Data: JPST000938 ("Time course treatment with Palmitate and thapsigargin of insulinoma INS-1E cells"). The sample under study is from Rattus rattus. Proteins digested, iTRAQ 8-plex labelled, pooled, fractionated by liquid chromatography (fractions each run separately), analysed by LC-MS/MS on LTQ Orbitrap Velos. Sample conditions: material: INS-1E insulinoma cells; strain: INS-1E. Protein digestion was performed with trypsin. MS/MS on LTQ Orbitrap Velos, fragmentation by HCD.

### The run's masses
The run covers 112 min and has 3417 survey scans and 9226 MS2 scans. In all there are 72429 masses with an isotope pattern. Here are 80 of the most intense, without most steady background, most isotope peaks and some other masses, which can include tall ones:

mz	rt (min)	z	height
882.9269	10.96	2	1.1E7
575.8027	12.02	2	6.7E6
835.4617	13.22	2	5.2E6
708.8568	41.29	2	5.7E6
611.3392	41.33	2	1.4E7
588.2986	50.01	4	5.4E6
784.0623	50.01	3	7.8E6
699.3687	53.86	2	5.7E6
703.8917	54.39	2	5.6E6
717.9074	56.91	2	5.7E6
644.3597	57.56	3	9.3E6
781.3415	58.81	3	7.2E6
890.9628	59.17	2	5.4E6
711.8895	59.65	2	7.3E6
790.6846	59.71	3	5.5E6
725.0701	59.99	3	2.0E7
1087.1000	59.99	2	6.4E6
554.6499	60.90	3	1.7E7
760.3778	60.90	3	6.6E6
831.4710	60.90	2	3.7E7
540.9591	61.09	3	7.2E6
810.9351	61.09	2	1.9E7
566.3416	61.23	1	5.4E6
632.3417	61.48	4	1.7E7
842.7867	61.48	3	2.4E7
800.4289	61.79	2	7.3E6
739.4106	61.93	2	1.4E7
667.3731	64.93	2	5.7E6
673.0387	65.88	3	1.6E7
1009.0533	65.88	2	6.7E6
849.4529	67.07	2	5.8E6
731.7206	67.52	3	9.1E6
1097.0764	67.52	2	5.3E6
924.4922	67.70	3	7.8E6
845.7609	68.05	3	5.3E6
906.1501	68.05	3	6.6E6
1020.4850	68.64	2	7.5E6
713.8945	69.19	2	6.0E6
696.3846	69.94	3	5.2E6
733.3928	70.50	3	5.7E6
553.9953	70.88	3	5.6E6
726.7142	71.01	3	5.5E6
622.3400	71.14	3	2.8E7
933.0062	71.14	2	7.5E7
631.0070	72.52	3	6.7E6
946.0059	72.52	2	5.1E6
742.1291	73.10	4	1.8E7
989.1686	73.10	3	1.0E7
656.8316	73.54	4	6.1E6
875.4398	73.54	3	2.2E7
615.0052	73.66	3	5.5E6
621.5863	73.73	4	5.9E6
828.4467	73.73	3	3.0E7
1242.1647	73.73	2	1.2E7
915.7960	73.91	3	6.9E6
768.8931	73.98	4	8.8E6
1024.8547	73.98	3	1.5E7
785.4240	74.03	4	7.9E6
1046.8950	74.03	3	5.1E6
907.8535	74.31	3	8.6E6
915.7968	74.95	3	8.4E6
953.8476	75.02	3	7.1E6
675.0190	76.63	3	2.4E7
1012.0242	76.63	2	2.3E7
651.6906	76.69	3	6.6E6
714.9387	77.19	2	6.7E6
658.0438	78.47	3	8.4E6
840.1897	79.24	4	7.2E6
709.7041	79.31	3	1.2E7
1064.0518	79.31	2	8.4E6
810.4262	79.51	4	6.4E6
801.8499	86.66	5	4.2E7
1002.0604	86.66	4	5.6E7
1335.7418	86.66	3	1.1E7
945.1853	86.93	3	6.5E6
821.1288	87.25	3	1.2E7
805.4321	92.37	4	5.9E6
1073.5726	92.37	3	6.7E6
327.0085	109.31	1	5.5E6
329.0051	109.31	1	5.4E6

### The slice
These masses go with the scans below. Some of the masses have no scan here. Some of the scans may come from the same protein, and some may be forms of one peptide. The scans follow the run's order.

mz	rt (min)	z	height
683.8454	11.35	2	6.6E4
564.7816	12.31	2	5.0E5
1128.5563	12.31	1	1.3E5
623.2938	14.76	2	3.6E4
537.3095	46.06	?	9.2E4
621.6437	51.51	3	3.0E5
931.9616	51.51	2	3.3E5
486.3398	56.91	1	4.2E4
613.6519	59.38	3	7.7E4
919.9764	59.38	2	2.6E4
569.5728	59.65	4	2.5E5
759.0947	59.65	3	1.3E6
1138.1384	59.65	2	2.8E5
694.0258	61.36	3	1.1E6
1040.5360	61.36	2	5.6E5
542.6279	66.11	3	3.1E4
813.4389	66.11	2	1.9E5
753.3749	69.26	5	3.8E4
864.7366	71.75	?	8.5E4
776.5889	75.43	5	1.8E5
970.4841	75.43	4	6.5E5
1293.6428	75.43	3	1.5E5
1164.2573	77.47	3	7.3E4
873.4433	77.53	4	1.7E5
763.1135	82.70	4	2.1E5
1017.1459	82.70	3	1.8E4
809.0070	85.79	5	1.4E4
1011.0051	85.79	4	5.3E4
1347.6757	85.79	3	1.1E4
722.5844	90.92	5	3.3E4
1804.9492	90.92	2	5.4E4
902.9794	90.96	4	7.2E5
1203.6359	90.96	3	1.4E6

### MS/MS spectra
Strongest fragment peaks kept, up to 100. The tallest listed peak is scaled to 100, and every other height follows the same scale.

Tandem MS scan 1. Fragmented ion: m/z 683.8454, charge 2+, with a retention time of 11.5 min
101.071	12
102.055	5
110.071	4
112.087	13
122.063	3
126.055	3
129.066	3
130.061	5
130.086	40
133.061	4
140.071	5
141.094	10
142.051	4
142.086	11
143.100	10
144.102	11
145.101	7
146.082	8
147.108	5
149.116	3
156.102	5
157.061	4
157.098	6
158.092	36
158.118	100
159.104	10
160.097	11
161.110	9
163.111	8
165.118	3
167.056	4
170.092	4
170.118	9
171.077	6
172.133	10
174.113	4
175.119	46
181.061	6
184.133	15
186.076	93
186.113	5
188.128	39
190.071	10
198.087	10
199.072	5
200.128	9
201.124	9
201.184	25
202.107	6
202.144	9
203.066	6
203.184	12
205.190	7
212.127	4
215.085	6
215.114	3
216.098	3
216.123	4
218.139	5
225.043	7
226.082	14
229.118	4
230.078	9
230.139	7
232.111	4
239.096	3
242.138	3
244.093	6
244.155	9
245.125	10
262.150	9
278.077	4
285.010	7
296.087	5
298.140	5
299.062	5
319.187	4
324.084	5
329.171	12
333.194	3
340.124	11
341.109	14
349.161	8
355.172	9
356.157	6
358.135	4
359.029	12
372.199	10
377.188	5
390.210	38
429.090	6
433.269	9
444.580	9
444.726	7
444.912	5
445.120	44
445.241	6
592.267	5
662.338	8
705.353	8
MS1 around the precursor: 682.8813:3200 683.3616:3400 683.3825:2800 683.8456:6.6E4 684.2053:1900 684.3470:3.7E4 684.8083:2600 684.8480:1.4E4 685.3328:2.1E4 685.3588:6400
Ions assigned:
175.119  y1 +R
262.150  y2 +S
390.210  y3 +Q
592.267  y5 +SD
705.353  y6 +L
433.269  b1 +[+304.2054]-Q
662.338  b3 +ND
158.092  y1-NH3
245.125  y2-NH3
372.199  y3-H2O
101.071  imm Q
112.087  imm R-NH3
Leading candidate: [+304.2054]-QNDLSDQSR
Est. probability: 0.99
From: Ankyrin repeat domain 27 (Ankrd27, A0A8I5ZNY3, Rattus norvegicus)

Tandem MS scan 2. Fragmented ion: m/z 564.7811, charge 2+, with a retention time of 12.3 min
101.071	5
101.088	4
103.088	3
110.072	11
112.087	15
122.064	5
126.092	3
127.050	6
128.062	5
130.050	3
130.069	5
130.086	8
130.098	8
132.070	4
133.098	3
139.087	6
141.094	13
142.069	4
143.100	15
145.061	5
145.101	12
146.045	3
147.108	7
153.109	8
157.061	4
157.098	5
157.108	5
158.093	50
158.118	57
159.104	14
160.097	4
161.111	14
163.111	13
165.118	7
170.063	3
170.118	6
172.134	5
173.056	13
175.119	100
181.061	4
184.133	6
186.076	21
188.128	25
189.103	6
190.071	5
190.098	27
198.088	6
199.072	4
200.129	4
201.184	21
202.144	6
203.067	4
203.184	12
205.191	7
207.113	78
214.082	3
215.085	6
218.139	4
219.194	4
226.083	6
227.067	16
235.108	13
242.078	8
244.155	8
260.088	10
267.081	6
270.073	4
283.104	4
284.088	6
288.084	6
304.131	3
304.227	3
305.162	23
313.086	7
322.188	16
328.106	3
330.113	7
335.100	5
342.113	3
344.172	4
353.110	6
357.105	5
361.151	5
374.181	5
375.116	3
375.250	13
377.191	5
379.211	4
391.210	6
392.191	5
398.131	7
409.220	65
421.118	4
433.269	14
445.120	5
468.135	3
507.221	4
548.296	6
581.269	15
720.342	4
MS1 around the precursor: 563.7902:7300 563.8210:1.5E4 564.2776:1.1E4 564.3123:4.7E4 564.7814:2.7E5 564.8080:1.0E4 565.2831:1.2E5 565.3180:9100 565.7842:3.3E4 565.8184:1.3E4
Ions assigned:
175.119  y1 +R
322.188  y2 +F
409.220  y3 +S
581.269  y5 +GD
433.269  b1 +[+304.2054]-Q
548.296  b2 +D
720.342  b4 +GD
157.108  y1-H2O
158.093  y1-NH3
305.162  y2-NH3
391.210  y3-H2O
392.191  y3-NH3
507.221  y4-NH3
242.078  internal GDS-H2O
260.088  internal GDS
288.084  internal DGD
375.116  internal DGDS
101.071  imm Q
112.087  imm R-NH3
Leading candidate: [+304.2054]-QDGDSFR
Est. probability: 0.99
From: Cytoplasmic dynein 1 heavy chain 1 (Dync1h1, P38650, Rattus norvegicus)

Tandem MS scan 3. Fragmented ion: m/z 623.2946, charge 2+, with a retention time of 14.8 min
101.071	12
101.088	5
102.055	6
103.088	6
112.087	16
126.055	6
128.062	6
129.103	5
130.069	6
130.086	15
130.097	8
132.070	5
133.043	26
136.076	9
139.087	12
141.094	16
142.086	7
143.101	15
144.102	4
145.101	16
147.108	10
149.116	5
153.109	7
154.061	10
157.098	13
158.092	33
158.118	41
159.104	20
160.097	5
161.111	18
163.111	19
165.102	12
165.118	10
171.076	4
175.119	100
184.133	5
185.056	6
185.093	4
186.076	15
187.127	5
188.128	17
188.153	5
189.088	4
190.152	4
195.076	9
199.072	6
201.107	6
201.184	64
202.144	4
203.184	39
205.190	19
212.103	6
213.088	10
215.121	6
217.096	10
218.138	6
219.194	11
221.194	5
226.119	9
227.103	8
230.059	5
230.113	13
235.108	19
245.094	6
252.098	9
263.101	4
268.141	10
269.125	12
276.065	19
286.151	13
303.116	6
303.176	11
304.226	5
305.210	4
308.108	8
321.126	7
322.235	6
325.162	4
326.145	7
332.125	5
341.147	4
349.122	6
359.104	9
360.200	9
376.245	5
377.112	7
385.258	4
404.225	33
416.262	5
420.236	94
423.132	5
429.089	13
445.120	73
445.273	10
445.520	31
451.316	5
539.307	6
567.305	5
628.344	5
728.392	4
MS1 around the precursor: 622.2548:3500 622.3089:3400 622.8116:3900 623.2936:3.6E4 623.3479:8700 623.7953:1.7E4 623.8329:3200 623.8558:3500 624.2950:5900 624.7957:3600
Ions assigned:
175.119  y1 +R
303.176  y2 +Q
404.225  y3 +T
420.236  b1 +[+304.2054]-D
567.305  b2 +F
158.092  y1-NH3
286.151  y2-NH3
539.307  a2
359.104  internal C[+57.0215]DT-H2O
377.112  internal C[+57.0215]DT
423.132  internal FC[+57.0215]D
101.071  imm Q
112.087  imm R-NH3
133.043  imm C(cam)
305.210  cleaved tag
Leading candidate: [+304.2054]-DFC[+57.0215]DTQR
Est. probability: 0.99
From: Nitric oxide synthase, inducible (Nos2, Q06518, Rattus norvegicus)

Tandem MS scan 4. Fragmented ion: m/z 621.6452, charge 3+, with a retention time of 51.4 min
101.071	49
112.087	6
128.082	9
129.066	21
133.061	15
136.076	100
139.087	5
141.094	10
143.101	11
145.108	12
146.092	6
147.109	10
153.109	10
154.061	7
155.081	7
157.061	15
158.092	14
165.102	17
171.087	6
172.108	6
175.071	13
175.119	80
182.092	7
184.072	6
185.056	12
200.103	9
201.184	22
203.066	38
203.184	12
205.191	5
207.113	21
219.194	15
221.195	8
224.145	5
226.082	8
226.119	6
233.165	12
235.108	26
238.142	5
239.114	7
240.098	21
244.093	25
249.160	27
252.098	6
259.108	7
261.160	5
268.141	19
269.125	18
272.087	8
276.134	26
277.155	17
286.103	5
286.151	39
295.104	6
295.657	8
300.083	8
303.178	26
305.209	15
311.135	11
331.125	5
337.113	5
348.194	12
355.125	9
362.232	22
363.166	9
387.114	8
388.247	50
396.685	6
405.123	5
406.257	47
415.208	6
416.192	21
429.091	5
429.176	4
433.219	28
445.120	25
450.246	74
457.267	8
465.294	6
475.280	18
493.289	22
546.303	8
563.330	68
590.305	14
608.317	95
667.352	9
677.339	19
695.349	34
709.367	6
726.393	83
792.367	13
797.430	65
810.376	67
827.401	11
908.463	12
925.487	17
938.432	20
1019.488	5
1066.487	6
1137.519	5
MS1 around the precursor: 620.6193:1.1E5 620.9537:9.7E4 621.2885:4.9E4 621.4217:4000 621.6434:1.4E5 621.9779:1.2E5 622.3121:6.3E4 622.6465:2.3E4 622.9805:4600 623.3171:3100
Ions assigned:
175.119  y1 +R
303.178  y2 +Q
450.246  y3 +F
563.330  y4 +L
726.393  y5 +Y
797.430  y6 +A
925.487  y7 +Q
406.257  b1 +[+304.2054]-T
493.289  b2 +S
608.317  b3 +D
695.349  b4 +S
810.376  b5 +D
938.432  b6 +Q
1066.487  b7 +Q
1137.519  b8 +A
158.092  y1-NH3
286.151  y2-NH3
433.219  y3-NH3
546.303  y4-NH3
709.367  y5-NH3
908.463  y7-NH3
475.280  b2-H2O
590.305  b3-H2O
677.339  b4-H2O
792.367  b5-H2O
465.294  a2
667.352  a4
172.108  internal QA-CO
175.071  internal SD-CO
185.056  internal SD-H2O
200.103  internal QA
203.066  internal SD
207.113  internal AY-CO
233.165  internal LF-CO
235.108  internal AY
244.093  internal DQ
249.160  internal YL-CO
261.160  internal LF
276.134  internal FQ
277.155  internal YL
331.125  internal SDQ
348.194  internal AYL
363.166  internal QAY
405.123  internal SDSD
101.071  imm Q
112.087  imm R-NH3
136.076  imm Y
305.209  cleaved tag
Leading candidate: [+304.2054]-TSDSDQQAYLFQR
Est. probability: 0.99
From: Optineurin (Optn, Q8R5M4, Rattus norvegicus)

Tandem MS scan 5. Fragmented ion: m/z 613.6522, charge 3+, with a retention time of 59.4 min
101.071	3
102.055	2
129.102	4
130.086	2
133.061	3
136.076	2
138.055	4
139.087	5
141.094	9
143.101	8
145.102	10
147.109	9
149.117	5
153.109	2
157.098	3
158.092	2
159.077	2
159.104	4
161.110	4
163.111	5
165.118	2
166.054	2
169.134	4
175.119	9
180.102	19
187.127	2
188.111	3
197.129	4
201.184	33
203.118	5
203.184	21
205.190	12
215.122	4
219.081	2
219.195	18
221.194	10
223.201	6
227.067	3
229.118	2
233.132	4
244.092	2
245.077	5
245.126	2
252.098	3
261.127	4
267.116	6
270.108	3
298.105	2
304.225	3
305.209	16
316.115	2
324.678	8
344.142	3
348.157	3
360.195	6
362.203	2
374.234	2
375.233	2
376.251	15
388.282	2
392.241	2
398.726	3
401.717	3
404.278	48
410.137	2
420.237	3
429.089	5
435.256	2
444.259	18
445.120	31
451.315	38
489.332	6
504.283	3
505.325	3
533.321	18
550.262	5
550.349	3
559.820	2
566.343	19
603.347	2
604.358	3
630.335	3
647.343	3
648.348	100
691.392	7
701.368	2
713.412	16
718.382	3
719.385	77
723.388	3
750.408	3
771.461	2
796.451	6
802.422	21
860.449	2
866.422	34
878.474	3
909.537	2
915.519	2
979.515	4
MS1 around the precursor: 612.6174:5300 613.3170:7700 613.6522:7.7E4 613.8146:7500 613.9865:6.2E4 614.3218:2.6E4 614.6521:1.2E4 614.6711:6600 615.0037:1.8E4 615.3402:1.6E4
Ions assigned:
451.315  y1 +K[+304.2054]
566.343  y2 +D
713.412  y3 +F
860.449  y4 +M[+15.9949]
404.278  b1 +[+304.2054]-V
533.321  b2 +E
648.348  b3 +D
719.385  b4 +A
866.422  b5 +M[+15.9949]
979.515  b6 +L
796.451  y4-CH4SO
909.537  y5-CH4SO
630.335  b3-H2O
701.368  b4-H2O
802.422  b5-CH4SO
505.325  a2
691.392  a4
219.081  internal AM[+15.9949]
227.067  internal ED-H2O
233.132  internal M[+15.9949]L-CO
245.077  internal ED
261.127  internal M[+15.9949]L
298.105  internal EDA-H2O
316.115  internal EDA
410.137  internal M[+15.9949]FD
102.055  imm E
305.209  cleaved tag
Leading candidate: [+304.2054]-VEDAM[+15.9949]LM[+15.9949]FDK[+304.2054]
Est. probability: 0.99
From: Musashi RNA-binding protein 2 (Msi2, A0A8I6GG20, Rattus norvegicus)

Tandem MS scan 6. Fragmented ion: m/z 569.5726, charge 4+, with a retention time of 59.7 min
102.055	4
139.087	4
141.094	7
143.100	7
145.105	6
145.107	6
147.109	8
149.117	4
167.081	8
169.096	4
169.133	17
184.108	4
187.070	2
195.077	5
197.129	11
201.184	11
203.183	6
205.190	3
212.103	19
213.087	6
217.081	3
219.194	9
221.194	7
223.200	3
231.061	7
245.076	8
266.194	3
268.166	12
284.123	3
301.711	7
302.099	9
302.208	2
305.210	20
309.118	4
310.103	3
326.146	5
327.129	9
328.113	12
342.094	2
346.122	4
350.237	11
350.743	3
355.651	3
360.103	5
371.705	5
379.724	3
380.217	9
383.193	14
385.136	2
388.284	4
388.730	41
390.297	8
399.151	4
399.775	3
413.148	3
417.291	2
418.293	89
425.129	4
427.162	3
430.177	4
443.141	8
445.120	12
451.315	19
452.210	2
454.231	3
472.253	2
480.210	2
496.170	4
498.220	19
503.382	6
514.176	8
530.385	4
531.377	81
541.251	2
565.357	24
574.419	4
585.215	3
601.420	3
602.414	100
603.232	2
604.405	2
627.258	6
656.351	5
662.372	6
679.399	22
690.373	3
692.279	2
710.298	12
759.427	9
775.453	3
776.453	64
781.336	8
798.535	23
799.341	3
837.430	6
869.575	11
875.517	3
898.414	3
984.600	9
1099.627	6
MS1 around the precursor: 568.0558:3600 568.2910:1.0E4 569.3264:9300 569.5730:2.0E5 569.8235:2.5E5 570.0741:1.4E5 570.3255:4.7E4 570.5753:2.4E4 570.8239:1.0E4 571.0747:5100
Ions assigned:
451.315  y1 +K[+304.2054]
565.357  y2 +N
679.399  y3 +N
776.453  y4 +P
388.730  y4(2+)
875.517  y5 +V
837.430  y13(2+)
418.293  b1 +[+304.2054]-L
531.377  b2 +I
602.414  b3 +A
798.535  b5 +PV
869.575  b6 +A
984.600  b7 +D
1099.627  b8 +D
662.372  y3-NH3
759.427  y4-NH3
380.217  y4-NH3(2+)
390.297  a1
503.382  a2
574.419  a3
169.096  internal AP
169.133  internal PV-CO
184.108  internal PN-CO
187.070  internal AD
197.129  internal PV
212.103  internal PN
217.081  internal DE-CO
231.061  internal DD
245.076  internal DE
268.166  internal APV
302.099  internal ADD
326.146  internal PNN
328.113  internal DET-H2O
342.094  internal DDE-H2O
346.122  internal DET
360.103  internal DDE
383.193  internal PVAD
498.220  internal PVADD
627.258  internal PVADDE
102.055  imm E
305.210  cleaved tag
Leading candidate: [+304.2054]-LIAPVADDETAVPNNK[+304.2054]
Est. probability: 0.99
From: L-lactate dehydrogenase B chain (Ldhb, P42123, Rattus norvegicus)

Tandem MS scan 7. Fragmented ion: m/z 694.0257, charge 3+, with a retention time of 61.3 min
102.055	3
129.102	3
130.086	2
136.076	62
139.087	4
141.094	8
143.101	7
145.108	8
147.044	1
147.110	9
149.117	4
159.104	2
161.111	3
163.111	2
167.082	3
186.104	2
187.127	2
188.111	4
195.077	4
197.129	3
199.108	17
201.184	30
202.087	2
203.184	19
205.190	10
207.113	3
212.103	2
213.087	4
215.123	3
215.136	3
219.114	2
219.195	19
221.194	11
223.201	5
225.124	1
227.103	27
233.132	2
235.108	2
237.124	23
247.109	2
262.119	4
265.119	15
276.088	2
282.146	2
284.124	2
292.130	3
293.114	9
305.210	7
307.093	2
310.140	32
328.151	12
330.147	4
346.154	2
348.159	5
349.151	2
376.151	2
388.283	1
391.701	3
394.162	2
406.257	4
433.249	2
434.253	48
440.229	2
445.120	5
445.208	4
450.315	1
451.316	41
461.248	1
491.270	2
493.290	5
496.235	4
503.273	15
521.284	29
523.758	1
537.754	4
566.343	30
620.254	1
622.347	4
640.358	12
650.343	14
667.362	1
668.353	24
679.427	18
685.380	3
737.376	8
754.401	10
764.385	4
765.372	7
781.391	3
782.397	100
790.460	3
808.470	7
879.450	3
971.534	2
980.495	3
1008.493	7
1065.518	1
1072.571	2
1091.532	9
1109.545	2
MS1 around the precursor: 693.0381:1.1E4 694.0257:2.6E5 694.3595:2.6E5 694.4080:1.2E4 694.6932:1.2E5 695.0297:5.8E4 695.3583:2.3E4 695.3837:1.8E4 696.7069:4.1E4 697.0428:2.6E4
Ions assigned:
451.316  y1 +K[+304.2054]
566.343  y2 +D
679.427  y3 +L
808.470  y4 +E
971.534  y5 +Y
1072.571  y6 +T
434.253  b1 +[+304.2054]-E
521.284  b2 +S
668.353  b3 +F
782.397  b4 +N
879.450  b5 +P
1008.493  b6 +E
1109.545  b7 +T
790.460  y4-H2O
503.273  b2-H2O
650.343  b3-H2O
764.385  b4-H2O
765.372  b4-NH3
1091.532  b7-H2O
406.257  a1
493.290  a2
640.358  a3
754.401  a4
980.495  a6
199.108  internal PE-CO
207.113  internal SF-CO
212.103  internal NP
227.103  internal PE
235.108  internal SF
237.124  internal TY-CO
247.109  internal TY-H2O
262.119  internal FN
265.119  internal TY
293.114  internal YE
310.140  internal PET-H2O
328.151  internal PET
349.151  internal SFN
376.151  internal ETY-H2O
394.162  internal ETY
620.254  internal PETYE
102.055  imm E
136.076  imm Y
305.210  cleaved tag
Leading candidate: [+304.2054]-ESFNPETYELDK[+304.2054]
Est. probability: 0.99
From: Selenide, water dikinase 1 (Sephs1, A6JLZ9, Rattus norvegicus)

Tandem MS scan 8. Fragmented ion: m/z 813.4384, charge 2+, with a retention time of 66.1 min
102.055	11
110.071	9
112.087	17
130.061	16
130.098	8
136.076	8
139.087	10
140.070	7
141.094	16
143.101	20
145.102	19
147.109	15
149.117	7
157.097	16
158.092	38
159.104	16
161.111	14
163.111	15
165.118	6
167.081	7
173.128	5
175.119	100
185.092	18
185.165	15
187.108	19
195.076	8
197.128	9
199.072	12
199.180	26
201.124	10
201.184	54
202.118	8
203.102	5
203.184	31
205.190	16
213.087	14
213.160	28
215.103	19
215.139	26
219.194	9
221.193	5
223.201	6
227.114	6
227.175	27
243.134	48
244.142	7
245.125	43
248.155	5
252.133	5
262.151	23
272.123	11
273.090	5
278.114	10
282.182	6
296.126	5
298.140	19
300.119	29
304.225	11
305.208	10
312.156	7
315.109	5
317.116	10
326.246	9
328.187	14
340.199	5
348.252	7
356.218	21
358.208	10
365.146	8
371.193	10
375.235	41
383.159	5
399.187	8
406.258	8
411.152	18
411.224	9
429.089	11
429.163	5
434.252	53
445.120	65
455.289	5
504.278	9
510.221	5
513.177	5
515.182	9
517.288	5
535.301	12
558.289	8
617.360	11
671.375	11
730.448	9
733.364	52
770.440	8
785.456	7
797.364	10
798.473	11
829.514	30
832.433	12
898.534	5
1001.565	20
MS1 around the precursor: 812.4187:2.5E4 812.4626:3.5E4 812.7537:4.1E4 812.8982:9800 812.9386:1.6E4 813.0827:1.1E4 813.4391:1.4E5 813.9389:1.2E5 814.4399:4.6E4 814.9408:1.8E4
Ions assigned:
175.119  y1 +R
262.151  y2 +S
375.235  y3 +I
504.278  y4 +E
617.360  y5 +L
730.448  y6 +L
829.514  y7 +V
434.252  b1 +[+304.2054]-E
535.301  b2 +T
797.364  b4 +M[+15.9949]D
158.092  y1-NH3
244.142  y2-H2O
245.125  y2-NH3
358.208  y3-NH3
517.288  b2-H2O
733.364  b4-CH4SO
832.433  b5-CH4SO
406.258  a1
326.246  internal VLL
328.187  internal DVL
356.218  internal LLE
455.289  internal VLLE
102.055  imm E
112.087  imm R-NH3
305.208  cleaved tag
Leading candidate: [+304.2054]-ETM[+15.9949]DVLLEISR
Est. probability: 0.99
From: Mitotic spindle organizing protein 1 (Mzt1, A0A8I5ZZ71, Rattus norvegicus)

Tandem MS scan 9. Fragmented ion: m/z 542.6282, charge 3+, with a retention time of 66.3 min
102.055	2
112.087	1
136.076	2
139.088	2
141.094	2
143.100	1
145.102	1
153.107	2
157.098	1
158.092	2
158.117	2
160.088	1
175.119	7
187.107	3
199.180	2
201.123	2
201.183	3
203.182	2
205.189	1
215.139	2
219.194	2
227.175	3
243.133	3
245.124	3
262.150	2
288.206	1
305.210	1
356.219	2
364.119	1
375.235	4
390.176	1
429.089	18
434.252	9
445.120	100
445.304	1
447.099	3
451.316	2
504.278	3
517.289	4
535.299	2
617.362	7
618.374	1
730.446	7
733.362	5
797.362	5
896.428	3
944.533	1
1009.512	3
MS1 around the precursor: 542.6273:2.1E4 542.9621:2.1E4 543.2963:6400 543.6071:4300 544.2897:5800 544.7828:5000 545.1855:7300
The same neutral mass as scan 8, in a different charge state and at about the same time. Recurring here: scan 8's b2, b4, y1, y2, y3, y4, y5 and y6.
Ions assigned:
175.119  y1 +R
262.150  y2 +S
375.235  y3 +I
504.278  y4 +E
617.362  y5 +L
730.446  y6 +L
944.533  y8 +DV
434.252  b1 +[+304.2054]-E
535.299  b2 +T
797.362  b4 +M[+15.9949]D
896.428  b5 +V
1009.512  b6 +L
158.092  y1-NH3
245.124  y2-NH3
517.289  b2-H2O
733.362  b4-CH4SO
356.219  internal LLE
364.119  internal TM[+15.9949]D
102.055  imm E
112.087  imm R-NH3
305.210  cleaved tag
618.374  y5 iso1
Leading candidate: [+304.2054]-ETM[+15.9949]DVLLEISR
Est. probability: 0.99
From: Mitotic spindle organizing protein 1 (Mzt1, A0A8I5ZZ71, Rattus norvegicus)

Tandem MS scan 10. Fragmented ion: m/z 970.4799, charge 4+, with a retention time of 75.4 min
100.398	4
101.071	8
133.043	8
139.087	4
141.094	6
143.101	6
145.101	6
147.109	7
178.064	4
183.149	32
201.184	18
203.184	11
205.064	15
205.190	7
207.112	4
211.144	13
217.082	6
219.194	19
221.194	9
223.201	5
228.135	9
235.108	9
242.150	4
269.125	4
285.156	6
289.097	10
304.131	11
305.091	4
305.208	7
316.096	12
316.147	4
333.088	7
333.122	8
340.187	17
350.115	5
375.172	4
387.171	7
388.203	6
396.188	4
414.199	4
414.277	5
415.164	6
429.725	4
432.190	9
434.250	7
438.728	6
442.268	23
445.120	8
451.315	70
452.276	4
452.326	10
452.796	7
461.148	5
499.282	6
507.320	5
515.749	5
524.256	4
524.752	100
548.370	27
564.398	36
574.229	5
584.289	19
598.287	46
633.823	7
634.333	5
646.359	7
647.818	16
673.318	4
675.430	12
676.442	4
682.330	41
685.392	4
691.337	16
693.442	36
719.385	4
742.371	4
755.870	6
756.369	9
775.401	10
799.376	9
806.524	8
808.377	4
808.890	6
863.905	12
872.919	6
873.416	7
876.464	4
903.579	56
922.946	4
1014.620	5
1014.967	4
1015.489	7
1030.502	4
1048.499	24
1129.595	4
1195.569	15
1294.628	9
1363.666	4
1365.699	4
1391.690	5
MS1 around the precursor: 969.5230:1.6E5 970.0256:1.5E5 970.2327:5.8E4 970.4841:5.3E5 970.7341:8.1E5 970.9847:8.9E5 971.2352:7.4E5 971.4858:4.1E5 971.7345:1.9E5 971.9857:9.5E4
Ions assigned:
451.315  y1 +K[+304.2054]
564.398  y2 +I
693.442  y3 +E
806.524  y4 +I
903.579  y5 +P
442.268  b1 +[+304.2054]-H
499.282  b2 +G
646.359  b3 +F
775.401  b4 +E
388.203  b4(2+)
438.728  b5(2+) +T
1048.499  b7 +GD
524.752  b7(2+)
1195.569  b8 +F
598.287  b8(2+)
1294.628  b9 +V
647.818  b9(2+)
691.337  b10(2+) +S
808.377  b12(2+) +FS
872.919  b13(2+) +E
1014.967  b16(2+) +VQG
675.430  y3-H2O
1014.620  y6-NH3
507.320  y6-H2O(2+)
429.725  b5-H2O(2+)
1030.502  b7-H2O
515.749  b7-H2O(2+)
682.330  b10-H2O(2+)
755.870  b11-H2O(2+)
799.376  b12-H2O(2+)
863.905  b13-H2O(2+)
414.277  a1
183.149  internal PI-CO
205.064  internal GM[+15.9949]
207.112  internal SF-CO
211.144  internal PI
217.082  internal SE
228.135  internal VQ
235.108  internal SF
242.150  internal QL
285.156  internal VQG
289.097  internal C[+57.0215]Q
304.131  internal GM[+15.9949]V
316.147  internal SEV
333.088  internal N[+0.9840]GC[+57.0215]
333.122  internal QGM[+15.9949]
340.187  internal PIE
375.172  internal M[+15.9949]VQ
414.199  internal EVQG
432.190  internal VQGM[+15.9949]
461.148  internal N[+0.9840]GC[+57.0215]Q
101.071  imm Q
133.043  imm C(cam)
305.208  cleaved tag
452.326  y1 iso1
676.442  y3-H2O iso1
756.369  b11-H2O(2+) iso1
808.890  b12(2+) iso1
873.416  b13(2+) iso1
Leading candidate: [+304.2054]-HGFETGDFVSFSEVQGM[+15.9949]VQLN[+0.9840]GC[+57.0215]QPIEIK[+304.2054]
Est. probability: 0.80
Other candidates: something unlisted - 0.20
From: Ubiquitin-like modifier-activating enzyme 1 (Uba1, Q5U300, Rattus norvegicus), if the peptide is right

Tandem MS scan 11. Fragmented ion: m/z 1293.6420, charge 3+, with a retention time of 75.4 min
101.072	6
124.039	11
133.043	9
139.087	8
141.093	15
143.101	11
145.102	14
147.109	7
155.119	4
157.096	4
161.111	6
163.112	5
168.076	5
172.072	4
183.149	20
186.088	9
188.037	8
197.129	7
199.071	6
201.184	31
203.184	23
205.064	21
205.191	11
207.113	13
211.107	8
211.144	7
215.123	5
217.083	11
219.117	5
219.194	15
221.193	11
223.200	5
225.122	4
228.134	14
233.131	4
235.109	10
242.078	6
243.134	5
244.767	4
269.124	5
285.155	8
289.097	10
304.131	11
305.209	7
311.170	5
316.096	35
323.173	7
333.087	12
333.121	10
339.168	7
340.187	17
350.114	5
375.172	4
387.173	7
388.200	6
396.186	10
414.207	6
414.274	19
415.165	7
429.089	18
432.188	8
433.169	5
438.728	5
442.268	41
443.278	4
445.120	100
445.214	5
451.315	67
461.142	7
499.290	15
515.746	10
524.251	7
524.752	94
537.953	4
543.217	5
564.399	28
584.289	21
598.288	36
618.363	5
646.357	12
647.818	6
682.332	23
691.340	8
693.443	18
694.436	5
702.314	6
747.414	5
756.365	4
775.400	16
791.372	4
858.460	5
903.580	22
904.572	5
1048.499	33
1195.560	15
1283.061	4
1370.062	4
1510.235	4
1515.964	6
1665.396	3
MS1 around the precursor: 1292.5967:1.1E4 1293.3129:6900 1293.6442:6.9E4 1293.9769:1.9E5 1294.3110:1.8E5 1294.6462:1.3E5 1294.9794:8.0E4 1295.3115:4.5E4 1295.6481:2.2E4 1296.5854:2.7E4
Ions assigned:
451.315  y1 +K[+304.2054]
564.399  y2 +I
693.443  y3 +E
903.580  y5 +PI
442.268  b1 +[+304.2054]-H
499.290  b2 +G
646.357  b3 +F
775.400  b4 +E
388.200  b4(2+)
438.728  b5(2+) +T
1048.499  b7 +GD
524.752  b7(2+)
1195.560  b8 +F
598.288  b8(2+)
647.818  b9(2+) +V
691.340  b10(2+) +S
515.746  b7-H2O(2+)
682.332  b10-H2O(2+)
414.274  a1
618.363  a3
747.414  a4
285.155  internal VQG
304.131  internal GM[+15.9949]V
333.087  internal N[+0.9840]GC[+57.0215]
333.121  internal QGM[+15.9949]
340.187  internal PIE
375.172  internal M[+15.9949]VQ
432.188  internal VQGM[+15.9949]
461.142  internal N[+0.9840]GC[+57.0215]Q
101.072  imm Q
133.043  imm C(cam)
305.209  cleaved tag
443.278  b1 iso1
694.436  y3 iso1
904.572  y5 iso1
Leading candidate: [+304.2054]-HGFETGDFVSFSEVQGM[+15.9949]VQLN[+0.9840]GC[+57.0215]QPIEIK[+304.2054]
Est. probability: 0.75
Other candidates: something unlisted - 0.25
From: Ubiquitin-like modifier-activating enzyme 1 (Uba1, Q5U300, Rattus norvegicus), if the peptide is right

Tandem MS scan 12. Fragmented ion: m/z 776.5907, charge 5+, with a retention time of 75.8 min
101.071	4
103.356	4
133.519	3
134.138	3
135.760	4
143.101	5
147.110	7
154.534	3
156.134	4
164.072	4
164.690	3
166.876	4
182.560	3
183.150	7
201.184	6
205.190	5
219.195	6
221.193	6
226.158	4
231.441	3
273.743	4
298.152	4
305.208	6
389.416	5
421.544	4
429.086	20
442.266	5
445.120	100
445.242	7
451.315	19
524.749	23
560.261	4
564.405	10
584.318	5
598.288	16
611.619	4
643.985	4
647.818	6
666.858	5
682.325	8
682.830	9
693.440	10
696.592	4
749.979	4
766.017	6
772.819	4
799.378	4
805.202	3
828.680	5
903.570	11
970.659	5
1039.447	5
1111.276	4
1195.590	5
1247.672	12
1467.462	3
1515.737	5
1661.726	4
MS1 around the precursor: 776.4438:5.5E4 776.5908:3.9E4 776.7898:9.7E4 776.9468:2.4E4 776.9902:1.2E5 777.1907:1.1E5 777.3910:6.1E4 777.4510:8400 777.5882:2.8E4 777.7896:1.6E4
Ions assigned:
451.315  y1 +K[+304.2054]
226.158  y1(2+)
564.405  y2 +I
693.440  y3 +E
903.570  y5 +PI
442.266  b1 +[+304.2054]-H
524.749  b7(2+)
1195.590  b8 +F
598.288  b8(2+)
647.818  b9(2+) +V
682.325  b10-H2O(2+)
799.378  b12-H2O(2+)
101.071  imm Q
305.208  cleaved tag
682.830  b10-H2O(2+) iso1
Leading candidate: [+304.2054]-HGFETGDFVSFSEVQGM[+15.9949]VQLNGC[+57.0215]QPIEIK[+304.2054] with an M+1 precursor
Est. probability: 0.45
Other candidates: [+304.2054]-HGFETGDFVSFSEVQGM[+15.9949]VQLN[+0.9840]GC[+57.0215]QPIEIK[+304.2054] - 0.35; something unlisted - 0.20
From: Ubiquitin-like modifier-activating enzyme 1 (Uba1, Q5U300, Rattus norvegicus)

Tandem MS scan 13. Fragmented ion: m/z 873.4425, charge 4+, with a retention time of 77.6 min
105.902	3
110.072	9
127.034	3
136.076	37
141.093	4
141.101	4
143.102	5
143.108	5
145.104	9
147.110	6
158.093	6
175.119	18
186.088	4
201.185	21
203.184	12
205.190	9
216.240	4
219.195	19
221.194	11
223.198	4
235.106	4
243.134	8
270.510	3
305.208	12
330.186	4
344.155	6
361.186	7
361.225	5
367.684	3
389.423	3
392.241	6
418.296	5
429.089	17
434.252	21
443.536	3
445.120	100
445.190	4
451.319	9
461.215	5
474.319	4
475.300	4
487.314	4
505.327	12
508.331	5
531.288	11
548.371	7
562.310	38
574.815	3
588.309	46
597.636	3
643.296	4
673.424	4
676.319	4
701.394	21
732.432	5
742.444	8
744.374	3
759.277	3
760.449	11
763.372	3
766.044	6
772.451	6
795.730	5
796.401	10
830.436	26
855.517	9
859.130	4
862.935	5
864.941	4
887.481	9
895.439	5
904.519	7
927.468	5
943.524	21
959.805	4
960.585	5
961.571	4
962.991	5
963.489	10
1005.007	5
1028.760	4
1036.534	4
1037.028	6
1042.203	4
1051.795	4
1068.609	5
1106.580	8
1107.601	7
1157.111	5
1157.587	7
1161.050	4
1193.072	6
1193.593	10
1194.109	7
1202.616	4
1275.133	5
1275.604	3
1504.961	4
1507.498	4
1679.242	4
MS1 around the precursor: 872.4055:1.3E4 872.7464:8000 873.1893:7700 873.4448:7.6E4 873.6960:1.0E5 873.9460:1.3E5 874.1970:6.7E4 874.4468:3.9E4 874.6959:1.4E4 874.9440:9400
Ions assigned:
175.119  y1 +R
361.186  y3 +GE
531.288  y5 +GL
588.309  y6 +G
701.394  y7 +L
830.436  y8 +E
943.524  y9 +L
1106.580  y10 +Y
434.252  b1 +[+304.2054]-E
562.310  b2 +Q
772.451  b4 +PL
887.481  b5 +D
862.935  b9(2+)
927.468  b10(2+) +E
962.991  b11(2+) +A
1036.534  b12(2+) +F
1157.587  b14(2+) +QN
1193.072  b15(2+) +A
158.093  y1-NH3
344.155  y3-NH3
1275.604  b8-NH3
461.215  internal AFQN
136.076  imm Y
305.208  cleaved tag
963.489  b11(2+) iso1
1037.028  b12(2+) iso1
1107.601  y10 iso1
1193.593  b15(2+) iso1
1194.109  b15(2+) iso2
Leading candidate: [+304.2054]-EQPLDEEM[+15.9949]K[+304.2054]EAFQNAYLELGGLGER
Est. probability: 0.99
From: Sodium/potassium-transporting ATPase subunit alpha-3 (Atp1a3, P06687, Rattus norvegicus)

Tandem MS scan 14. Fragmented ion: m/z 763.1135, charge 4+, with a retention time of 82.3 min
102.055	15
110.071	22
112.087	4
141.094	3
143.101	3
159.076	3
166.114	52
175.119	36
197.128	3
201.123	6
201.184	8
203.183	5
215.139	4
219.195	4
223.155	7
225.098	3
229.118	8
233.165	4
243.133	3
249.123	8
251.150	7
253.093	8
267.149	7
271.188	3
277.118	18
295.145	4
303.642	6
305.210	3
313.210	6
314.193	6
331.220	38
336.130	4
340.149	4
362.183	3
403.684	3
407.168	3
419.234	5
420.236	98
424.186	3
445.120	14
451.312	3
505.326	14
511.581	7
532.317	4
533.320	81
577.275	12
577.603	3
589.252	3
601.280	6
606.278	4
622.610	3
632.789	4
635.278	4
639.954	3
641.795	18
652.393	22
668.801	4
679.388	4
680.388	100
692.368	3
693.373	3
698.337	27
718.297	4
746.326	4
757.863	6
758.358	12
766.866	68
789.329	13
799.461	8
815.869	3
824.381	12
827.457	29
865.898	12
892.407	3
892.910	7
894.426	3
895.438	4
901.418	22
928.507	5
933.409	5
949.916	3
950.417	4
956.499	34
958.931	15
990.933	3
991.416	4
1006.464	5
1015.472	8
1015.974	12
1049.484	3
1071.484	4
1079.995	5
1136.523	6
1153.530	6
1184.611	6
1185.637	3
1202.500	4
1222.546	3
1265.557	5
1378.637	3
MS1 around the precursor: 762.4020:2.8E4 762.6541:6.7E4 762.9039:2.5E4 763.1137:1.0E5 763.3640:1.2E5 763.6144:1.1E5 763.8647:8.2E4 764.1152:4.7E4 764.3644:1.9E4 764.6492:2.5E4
Ions assigned:
175.119  y1 +R
331.220  y2 +R
166.114  y2(2+)
606.278  y4 +C[+57.0215]D
303.642  y4(2+)
403.684  y6(2+) +AE
1153.530  y9 +SFI
577.275  y9(2+)
641.795  y10(2+) +E
698.337  y11(2+) +L
766.866  y12(2+) +H
511.581  y12(3+)
824.381  y13(2+) +D
933.409  y15(2+) +AM[+15.9949]
622.610  y15(3+)
990.933  y16(2+) +D
420.236  b1 +[+304.2054]-D
533.320  b2 +L
680.388  b3 +F
827.457  b4 +F
956.499  b5 +E
1184.611  b7 +LD
313.210  y2-H2O
314.193  y2-NH3
589.252  y4-NH3
718.297  y5-NH3
789.329  y6-NH3
901.418  y7-H2O
1049.484  y8-NH3
1136.523  y9-NH3
1265.557  y10-NH3
632.789  y10-H2O(2+)
1378.637  y11-NH3
757.863  y12-H2O(2+)
758.358  y12-NH3(2+)
815.869  y13-NH3(2+)
958.931  y16-CH4SO(2+)
505.326  a2
652.393  a3
799.461  a4
928.507  a5
201.123  internal LD-CO
215.139  internal EL-CO
223.155  internal HL-CO
225.098  internal DH-CO
229.118  internal LD
243.133  internal EL
249.123  internal FE-CO
251.150  internal HL
253.093  internal DH
267.149  internal FF-CO
277.118  internal FE
295.145  internal FF
419.234  internal SFIA
424.186  internal FFE
102.055  imm E
110.071  imm H
112.087  imm R-NH3
305.210  cleaved tag
Leading candidate: [+304.2054]-DLFFELDAM[+15.9949]DHLESFIAEC[+57.0215]DRR
Est. probability: 0.99
From: LUC7-like (Luc7l1, G3V9R0, Rattus norvegicus)

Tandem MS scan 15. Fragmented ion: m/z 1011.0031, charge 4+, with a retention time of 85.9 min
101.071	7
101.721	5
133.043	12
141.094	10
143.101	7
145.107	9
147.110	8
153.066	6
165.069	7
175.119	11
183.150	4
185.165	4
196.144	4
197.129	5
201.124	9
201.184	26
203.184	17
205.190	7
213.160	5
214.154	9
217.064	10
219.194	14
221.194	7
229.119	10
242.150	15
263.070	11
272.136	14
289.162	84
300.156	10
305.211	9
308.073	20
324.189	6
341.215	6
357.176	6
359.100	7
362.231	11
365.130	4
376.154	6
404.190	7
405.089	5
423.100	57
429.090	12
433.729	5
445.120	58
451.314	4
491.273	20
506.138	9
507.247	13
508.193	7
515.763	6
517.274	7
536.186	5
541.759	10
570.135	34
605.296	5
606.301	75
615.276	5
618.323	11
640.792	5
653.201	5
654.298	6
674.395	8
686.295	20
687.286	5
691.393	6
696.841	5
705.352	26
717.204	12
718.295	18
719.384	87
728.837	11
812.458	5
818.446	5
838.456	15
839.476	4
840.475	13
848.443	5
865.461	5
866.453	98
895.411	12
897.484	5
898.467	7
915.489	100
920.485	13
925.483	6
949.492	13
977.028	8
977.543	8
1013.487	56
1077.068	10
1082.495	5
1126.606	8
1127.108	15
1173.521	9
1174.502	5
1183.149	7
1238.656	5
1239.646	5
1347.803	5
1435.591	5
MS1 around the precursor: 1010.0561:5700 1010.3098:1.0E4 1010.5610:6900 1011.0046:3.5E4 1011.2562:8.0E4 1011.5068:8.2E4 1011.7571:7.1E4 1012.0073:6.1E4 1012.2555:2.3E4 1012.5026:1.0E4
Ions assigned:
175.119  y1 +R
289.162  y2 +N
404.190  y3 +D
517.274  y4 +L
618.323  y5 +T
705.352  y6 +S
818.446  y7 +I
915.489  y8 +P
1347.803  y9 +K[+304.2054]
674.395  y9(2+)
840.475  y12(2+) +GFQ
920.485  y13(2+) +C[+57.0215]
977.028  y14(2+) +L
1077.068  y16(2+) +EA
1126.606  y17(2+) +V
1183.149  y18(2+) +L
362.231  b1 +[+304.2054]-G
491.273  b2 +E
606.301  b3 +D
719.384  b4 +L
866.453  b5 +F
1013.487  b6 +M[+15.9949]
1173.521  b7 +C[+57.0215]
1435.591  b9 +M[+15.9949]D
272.136  y2-NH3
897.484  y8-H2O
898.467  y8-NH3
1238.656  y19-NH3(2+)
848.443  b5-H2O
949.492  b6-CH4SO
691.393  a4
838.456  a5
185.165  internal LV-CO
201.124  internal IS
213.160  internal LV
214.154  internal IQ-CO
229.119  internal DL
242.150  internal IQ
263.070  internal M[+15.9949]D
300.156  internal VEA
308.073  internal M[+15.9949]C[+57.0215]
341.215  internal QLV
357.176  internal DIQ
365.130  internal C[+57.0215]GF
376.154  internal M[+15.9949]DI
423.100  internal C[+57.0215]M[+15.9949]D
536.186  internal C[+57.0215]M[+15.9949]DI
570.135  internal M[+15.9949]C[+57.0215]M[+15.9949]D
101.071  imm Q
133.043  imm C(cam)
305.211  cleaved tag
977.543  y14(2+) iso1
1127.108  y17(2+) iso1
Leading candidate: [+304.2054]-GEDLFM[+15.9949]C[+57.0215]M[+15.9949]DIQLVEALC[+57.0215]GFQK[+304.2054]PISTLDNR
Est. probability: 0.99
From: DnaJ homolog subfamily A member 1 (Dnaja1, P63036, Rattus norvegicus)

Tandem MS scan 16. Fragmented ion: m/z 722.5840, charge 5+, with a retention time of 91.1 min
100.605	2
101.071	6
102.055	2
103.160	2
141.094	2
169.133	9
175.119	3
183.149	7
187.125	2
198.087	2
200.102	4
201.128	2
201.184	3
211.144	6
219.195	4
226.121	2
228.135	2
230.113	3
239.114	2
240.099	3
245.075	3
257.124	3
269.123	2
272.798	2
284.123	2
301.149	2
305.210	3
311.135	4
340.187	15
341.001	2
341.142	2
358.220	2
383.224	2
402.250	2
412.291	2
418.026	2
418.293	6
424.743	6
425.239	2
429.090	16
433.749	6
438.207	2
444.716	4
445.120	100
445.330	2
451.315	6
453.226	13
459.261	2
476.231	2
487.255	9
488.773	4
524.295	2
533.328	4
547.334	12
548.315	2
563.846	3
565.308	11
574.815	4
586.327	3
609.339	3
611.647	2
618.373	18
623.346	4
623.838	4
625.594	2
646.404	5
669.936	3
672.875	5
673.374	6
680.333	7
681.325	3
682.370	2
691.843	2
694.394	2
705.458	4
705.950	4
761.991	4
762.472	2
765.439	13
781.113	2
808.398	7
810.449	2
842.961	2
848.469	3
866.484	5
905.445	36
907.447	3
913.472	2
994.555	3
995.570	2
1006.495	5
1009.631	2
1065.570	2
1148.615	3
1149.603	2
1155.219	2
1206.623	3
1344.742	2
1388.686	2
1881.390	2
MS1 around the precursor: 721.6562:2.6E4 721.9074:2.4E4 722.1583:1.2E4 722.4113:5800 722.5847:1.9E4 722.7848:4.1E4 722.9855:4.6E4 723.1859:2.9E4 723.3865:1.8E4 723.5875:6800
Ions assigned:
175.119  y1 +R
402.250  y3 +NL
565.308  y4 +Y
680.333  y5 +D
808.398  y6 +Q
905.445  y7 +P
453.226  y7(2+)
1006.495  y8 +T
1206.623  y10 +SL
418.293  b1 +[+304.2054]-L
547.334  b2 +E
618.373  b3 +A
765.439  b4 +F
866.484  b5 +T
994.555  b6 +Q
1065.570  b7 +A
444.716  y7-NH3(2+)
1388.686  y12-NH3
848.469  b5-H2O
1148.615  b8-H2O
1149.603  b8-NH3
1344.742  b10-H2O
301.149  internal TQA
340.187  internal PLE
341.142  internal PQD
487.255  internal PLEF
586.327  internal PLEFV
101.071  imm Q
102.055  imm E
305.210  cleaved tag
681.325  y5 iso1
995.570  b6 iso1
Leading candidate: [+304.2054]-LEAFTQATPVPLEFVQQAQSLTPQDYNLR
Est. probability: 0.99
From: Protein PRRC1 (Prrc1, Q3T1I4, Rattus norvegicus)

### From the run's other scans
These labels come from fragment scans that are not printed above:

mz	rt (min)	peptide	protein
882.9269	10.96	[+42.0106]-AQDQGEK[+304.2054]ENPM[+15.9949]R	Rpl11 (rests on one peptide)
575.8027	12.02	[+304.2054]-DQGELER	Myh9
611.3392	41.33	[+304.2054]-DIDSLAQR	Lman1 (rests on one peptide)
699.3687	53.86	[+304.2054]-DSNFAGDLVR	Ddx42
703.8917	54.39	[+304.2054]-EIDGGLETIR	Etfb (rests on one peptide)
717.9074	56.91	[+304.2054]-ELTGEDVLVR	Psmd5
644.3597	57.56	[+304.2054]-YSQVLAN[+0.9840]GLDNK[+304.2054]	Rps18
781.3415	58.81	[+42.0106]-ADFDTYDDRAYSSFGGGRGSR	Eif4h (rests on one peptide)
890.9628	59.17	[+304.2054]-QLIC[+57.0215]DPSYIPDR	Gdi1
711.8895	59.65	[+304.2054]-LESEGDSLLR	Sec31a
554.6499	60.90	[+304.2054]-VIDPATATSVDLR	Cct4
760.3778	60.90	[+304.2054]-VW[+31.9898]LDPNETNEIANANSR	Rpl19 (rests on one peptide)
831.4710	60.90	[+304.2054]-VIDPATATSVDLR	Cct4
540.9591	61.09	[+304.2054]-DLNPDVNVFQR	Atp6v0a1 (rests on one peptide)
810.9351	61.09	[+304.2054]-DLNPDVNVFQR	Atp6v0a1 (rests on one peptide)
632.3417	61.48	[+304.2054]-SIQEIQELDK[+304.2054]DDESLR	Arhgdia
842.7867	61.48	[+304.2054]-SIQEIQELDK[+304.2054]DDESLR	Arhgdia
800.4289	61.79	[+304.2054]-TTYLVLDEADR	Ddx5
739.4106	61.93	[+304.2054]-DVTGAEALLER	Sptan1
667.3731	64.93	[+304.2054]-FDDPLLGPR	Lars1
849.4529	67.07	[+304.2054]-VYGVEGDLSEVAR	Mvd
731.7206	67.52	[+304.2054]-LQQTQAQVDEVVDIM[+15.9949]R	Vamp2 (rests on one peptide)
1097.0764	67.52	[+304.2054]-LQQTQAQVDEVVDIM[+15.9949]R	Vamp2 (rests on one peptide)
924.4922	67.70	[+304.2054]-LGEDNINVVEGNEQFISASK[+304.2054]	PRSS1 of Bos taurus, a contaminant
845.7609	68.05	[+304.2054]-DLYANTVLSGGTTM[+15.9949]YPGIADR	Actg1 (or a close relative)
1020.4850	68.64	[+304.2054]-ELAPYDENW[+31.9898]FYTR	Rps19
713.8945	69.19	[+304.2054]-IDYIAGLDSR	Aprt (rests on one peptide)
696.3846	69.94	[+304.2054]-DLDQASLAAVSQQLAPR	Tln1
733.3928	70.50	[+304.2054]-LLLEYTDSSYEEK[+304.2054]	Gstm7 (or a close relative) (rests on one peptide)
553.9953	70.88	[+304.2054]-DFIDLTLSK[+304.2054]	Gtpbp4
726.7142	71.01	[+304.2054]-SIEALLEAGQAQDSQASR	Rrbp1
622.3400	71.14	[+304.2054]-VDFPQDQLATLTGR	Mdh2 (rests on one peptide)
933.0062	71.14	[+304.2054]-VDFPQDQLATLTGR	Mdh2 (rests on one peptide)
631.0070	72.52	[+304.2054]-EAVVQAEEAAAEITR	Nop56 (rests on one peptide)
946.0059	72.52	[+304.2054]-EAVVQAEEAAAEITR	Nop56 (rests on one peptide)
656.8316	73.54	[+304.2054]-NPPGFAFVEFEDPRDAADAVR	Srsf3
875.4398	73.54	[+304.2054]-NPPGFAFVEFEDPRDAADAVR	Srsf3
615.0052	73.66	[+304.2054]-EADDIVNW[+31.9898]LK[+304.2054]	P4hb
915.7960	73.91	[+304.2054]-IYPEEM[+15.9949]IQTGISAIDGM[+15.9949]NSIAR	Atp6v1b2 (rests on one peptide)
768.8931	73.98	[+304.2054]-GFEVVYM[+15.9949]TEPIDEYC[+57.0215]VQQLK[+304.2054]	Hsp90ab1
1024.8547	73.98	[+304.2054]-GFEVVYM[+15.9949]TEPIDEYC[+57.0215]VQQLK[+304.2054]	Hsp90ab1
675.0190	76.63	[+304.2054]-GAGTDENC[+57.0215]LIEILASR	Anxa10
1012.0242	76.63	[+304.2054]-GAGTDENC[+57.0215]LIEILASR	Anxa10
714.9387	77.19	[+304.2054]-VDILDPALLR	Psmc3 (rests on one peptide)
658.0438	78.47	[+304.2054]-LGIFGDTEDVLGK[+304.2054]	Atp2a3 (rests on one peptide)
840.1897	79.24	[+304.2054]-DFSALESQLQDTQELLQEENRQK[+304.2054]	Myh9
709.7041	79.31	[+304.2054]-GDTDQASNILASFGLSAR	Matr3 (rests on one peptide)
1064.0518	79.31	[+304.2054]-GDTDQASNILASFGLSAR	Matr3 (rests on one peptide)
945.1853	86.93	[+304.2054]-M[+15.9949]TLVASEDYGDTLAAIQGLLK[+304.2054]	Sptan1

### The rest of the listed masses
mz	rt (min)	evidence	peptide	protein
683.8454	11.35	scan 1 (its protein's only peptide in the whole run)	[+304.2054]-QNDLSDQSR	Ankrd27 (rests on one peptide)
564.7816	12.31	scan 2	[+304.2054]-QDGDSFR	Dync1h1
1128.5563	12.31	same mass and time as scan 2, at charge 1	[+304.2054]-QDGDSFR	Dync1h1
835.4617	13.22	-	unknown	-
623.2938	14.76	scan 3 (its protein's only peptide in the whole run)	[+304.2054]-DFC[+57.0215]DTQR	Nos2 (rests on one peptide)
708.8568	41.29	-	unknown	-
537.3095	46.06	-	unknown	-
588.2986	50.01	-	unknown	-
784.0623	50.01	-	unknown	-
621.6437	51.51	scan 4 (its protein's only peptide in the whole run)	[+304.2054]-TSDSDQQAYLFQR	Optn (rests on one peptide)
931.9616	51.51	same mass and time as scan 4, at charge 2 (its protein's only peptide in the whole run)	[+304.2054]-TSDSDQQAYLFQR	Optn (rests on one peptide)
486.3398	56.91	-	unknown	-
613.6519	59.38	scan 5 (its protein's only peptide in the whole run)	[+304.2054]-VEDAM[+15.9949]LM[+15.9949]FDK[+304.2054]	Msi2 (rests on one peptide)
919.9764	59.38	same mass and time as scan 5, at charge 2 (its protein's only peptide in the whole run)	[+304.2054]-VEDAM[+15.9949]LM[+15.9949]FDK[+304.2054]	Msi2 (rests on one peptide)
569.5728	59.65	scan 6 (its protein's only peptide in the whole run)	[+304.2054]-LIAPVADDETAVPNNK[+304.2054]	Ldhb (rests on one peptide)
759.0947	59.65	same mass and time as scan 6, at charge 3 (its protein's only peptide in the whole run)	[+304.2054]-LIAPVADDETAVPNNK[+304.2054]	Ldhb (rests on one peptide)
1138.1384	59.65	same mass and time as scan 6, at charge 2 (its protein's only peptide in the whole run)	[+304.2054]-LIAPVADDETAVPNNK[+304.2054]	Ldhb (rests on one peptide)
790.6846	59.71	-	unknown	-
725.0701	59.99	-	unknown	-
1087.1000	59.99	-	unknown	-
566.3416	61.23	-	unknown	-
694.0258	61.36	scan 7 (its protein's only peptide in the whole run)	[+304.2054]-ESFNPETYELDK[+304.2054]	Sephs1 (rests on one peptide)
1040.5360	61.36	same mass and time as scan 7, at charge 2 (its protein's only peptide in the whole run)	[+304.2054]-ESFNPETYELDK[+304.2054]	Sephs1 (rests on one peptide)
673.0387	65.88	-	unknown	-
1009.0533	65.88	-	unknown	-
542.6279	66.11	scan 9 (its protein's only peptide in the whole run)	[+304.2054]-ETM[+15.9949]DVLLEISR	Mzt1 (rests on one peptide)
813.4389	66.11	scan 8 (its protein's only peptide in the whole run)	[+304.2054]-ETM[+15.9949]DVLLEISR	Mzt1 (rests on one peptide)
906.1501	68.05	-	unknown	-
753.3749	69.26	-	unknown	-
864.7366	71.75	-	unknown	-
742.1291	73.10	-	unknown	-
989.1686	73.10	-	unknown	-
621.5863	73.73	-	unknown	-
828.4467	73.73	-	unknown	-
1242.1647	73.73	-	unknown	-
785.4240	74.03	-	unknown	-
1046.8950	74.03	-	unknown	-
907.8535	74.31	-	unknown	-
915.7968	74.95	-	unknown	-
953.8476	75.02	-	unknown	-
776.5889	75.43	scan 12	[+304.2054]-HGFETGDFVSFSEVQGM[+15.9949]VQLNGC[+57.0215]QPIEIK[+304.2054] with an M+1 precursor (uncertain)	Uba1
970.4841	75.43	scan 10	[+304.2054]-HGFETGDFVSFSEVQGM[+15.9949]VQLN[+0.9840]GC[+57.0215]QPIEIK[+304.2054] (uncertain)	Uba1, if the peptide is right
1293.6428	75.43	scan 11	[+304.2054]-HGFETGDFVSFSEVQGM[+15.9949]VQLN[+0.9840]GC[+57.0215]QPIEIK[+304.2054] (uncertain)	Uba1, if the peptide is right
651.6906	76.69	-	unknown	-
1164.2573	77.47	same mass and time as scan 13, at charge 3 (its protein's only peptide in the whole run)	[+304.2054]-EQPLDEEM[+15.9949]K[+304.2054]EAFQNAYLELGGLGER	Atp1a3 (rests on one peptide)
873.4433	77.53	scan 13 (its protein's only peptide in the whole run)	[+304.2054]-EQPLDEEM[+15.9949]K[+304.2054]EAFQNAYLELGGLGER	Atp1a3 (rests on one peptide)
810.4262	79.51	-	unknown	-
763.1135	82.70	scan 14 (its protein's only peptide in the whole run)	[+304.2054]-DLFFELDAM[+15.9949]DHLESFIAEC[+57.0215]DRR	Luc7l1 (rests on one peptide)
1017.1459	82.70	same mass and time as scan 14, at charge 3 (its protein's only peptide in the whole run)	[+304.2054]-DLFFELDAM[+15.9949]DHLESFIAEC[+57.0215]DRR	Luc7l1 (rests on one peptide)
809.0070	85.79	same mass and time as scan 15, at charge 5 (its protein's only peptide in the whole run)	[+304.2054]-GEDLFM[+15.9949]C[+57.0215]M[+15.9949]DIQLVEALC[+57.0215]GFQK[+304.2054]PISTLDNR	Dnaja1 (rests on one peptide)
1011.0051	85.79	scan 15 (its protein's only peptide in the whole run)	[+304.2054]-GEDLFM[+15.9949]C[+57.0215]M[+15.9949]DIQLVEALC[+57.0215]GFQK[+304.2054]PISTLDNR	Dnaja1 (rests on one peptide)
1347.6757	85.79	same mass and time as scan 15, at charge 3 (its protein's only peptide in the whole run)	[+304.2054]-GEDLFM[+15.9949]C[+57.0215]M[+15.9949]DIQLVEALC[+57.0215]GFQK[+304.2054]PISTLDNR	Dnaja1 (rests on one peptide)
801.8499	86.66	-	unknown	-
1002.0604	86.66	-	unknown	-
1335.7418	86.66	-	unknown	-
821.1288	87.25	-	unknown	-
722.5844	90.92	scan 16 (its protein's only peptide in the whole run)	[+304.2054]-LEAFTQATPVPLEFVQQAQSLTPQDYNLR	Prrc1 (rests on one peptide)
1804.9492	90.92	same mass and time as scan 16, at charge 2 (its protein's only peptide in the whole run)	[+304.2054]-LEAFTQATPVPLEFVQQAQSLTPQDYNLR	Prrc1 (rests on one peptide)
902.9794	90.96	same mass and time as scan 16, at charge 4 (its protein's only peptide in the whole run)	[+304.2054]-LEAFTQATPVPLEFVQQAQSLTPQDYNLR	Prrc1 (rests on one peptide)
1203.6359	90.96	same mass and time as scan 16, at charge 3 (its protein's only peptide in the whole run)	[+304.2054]-LEAFTQATPVPLEFVQQAQSLTPQDYNLR	Prrc1 (rests on one peptide)
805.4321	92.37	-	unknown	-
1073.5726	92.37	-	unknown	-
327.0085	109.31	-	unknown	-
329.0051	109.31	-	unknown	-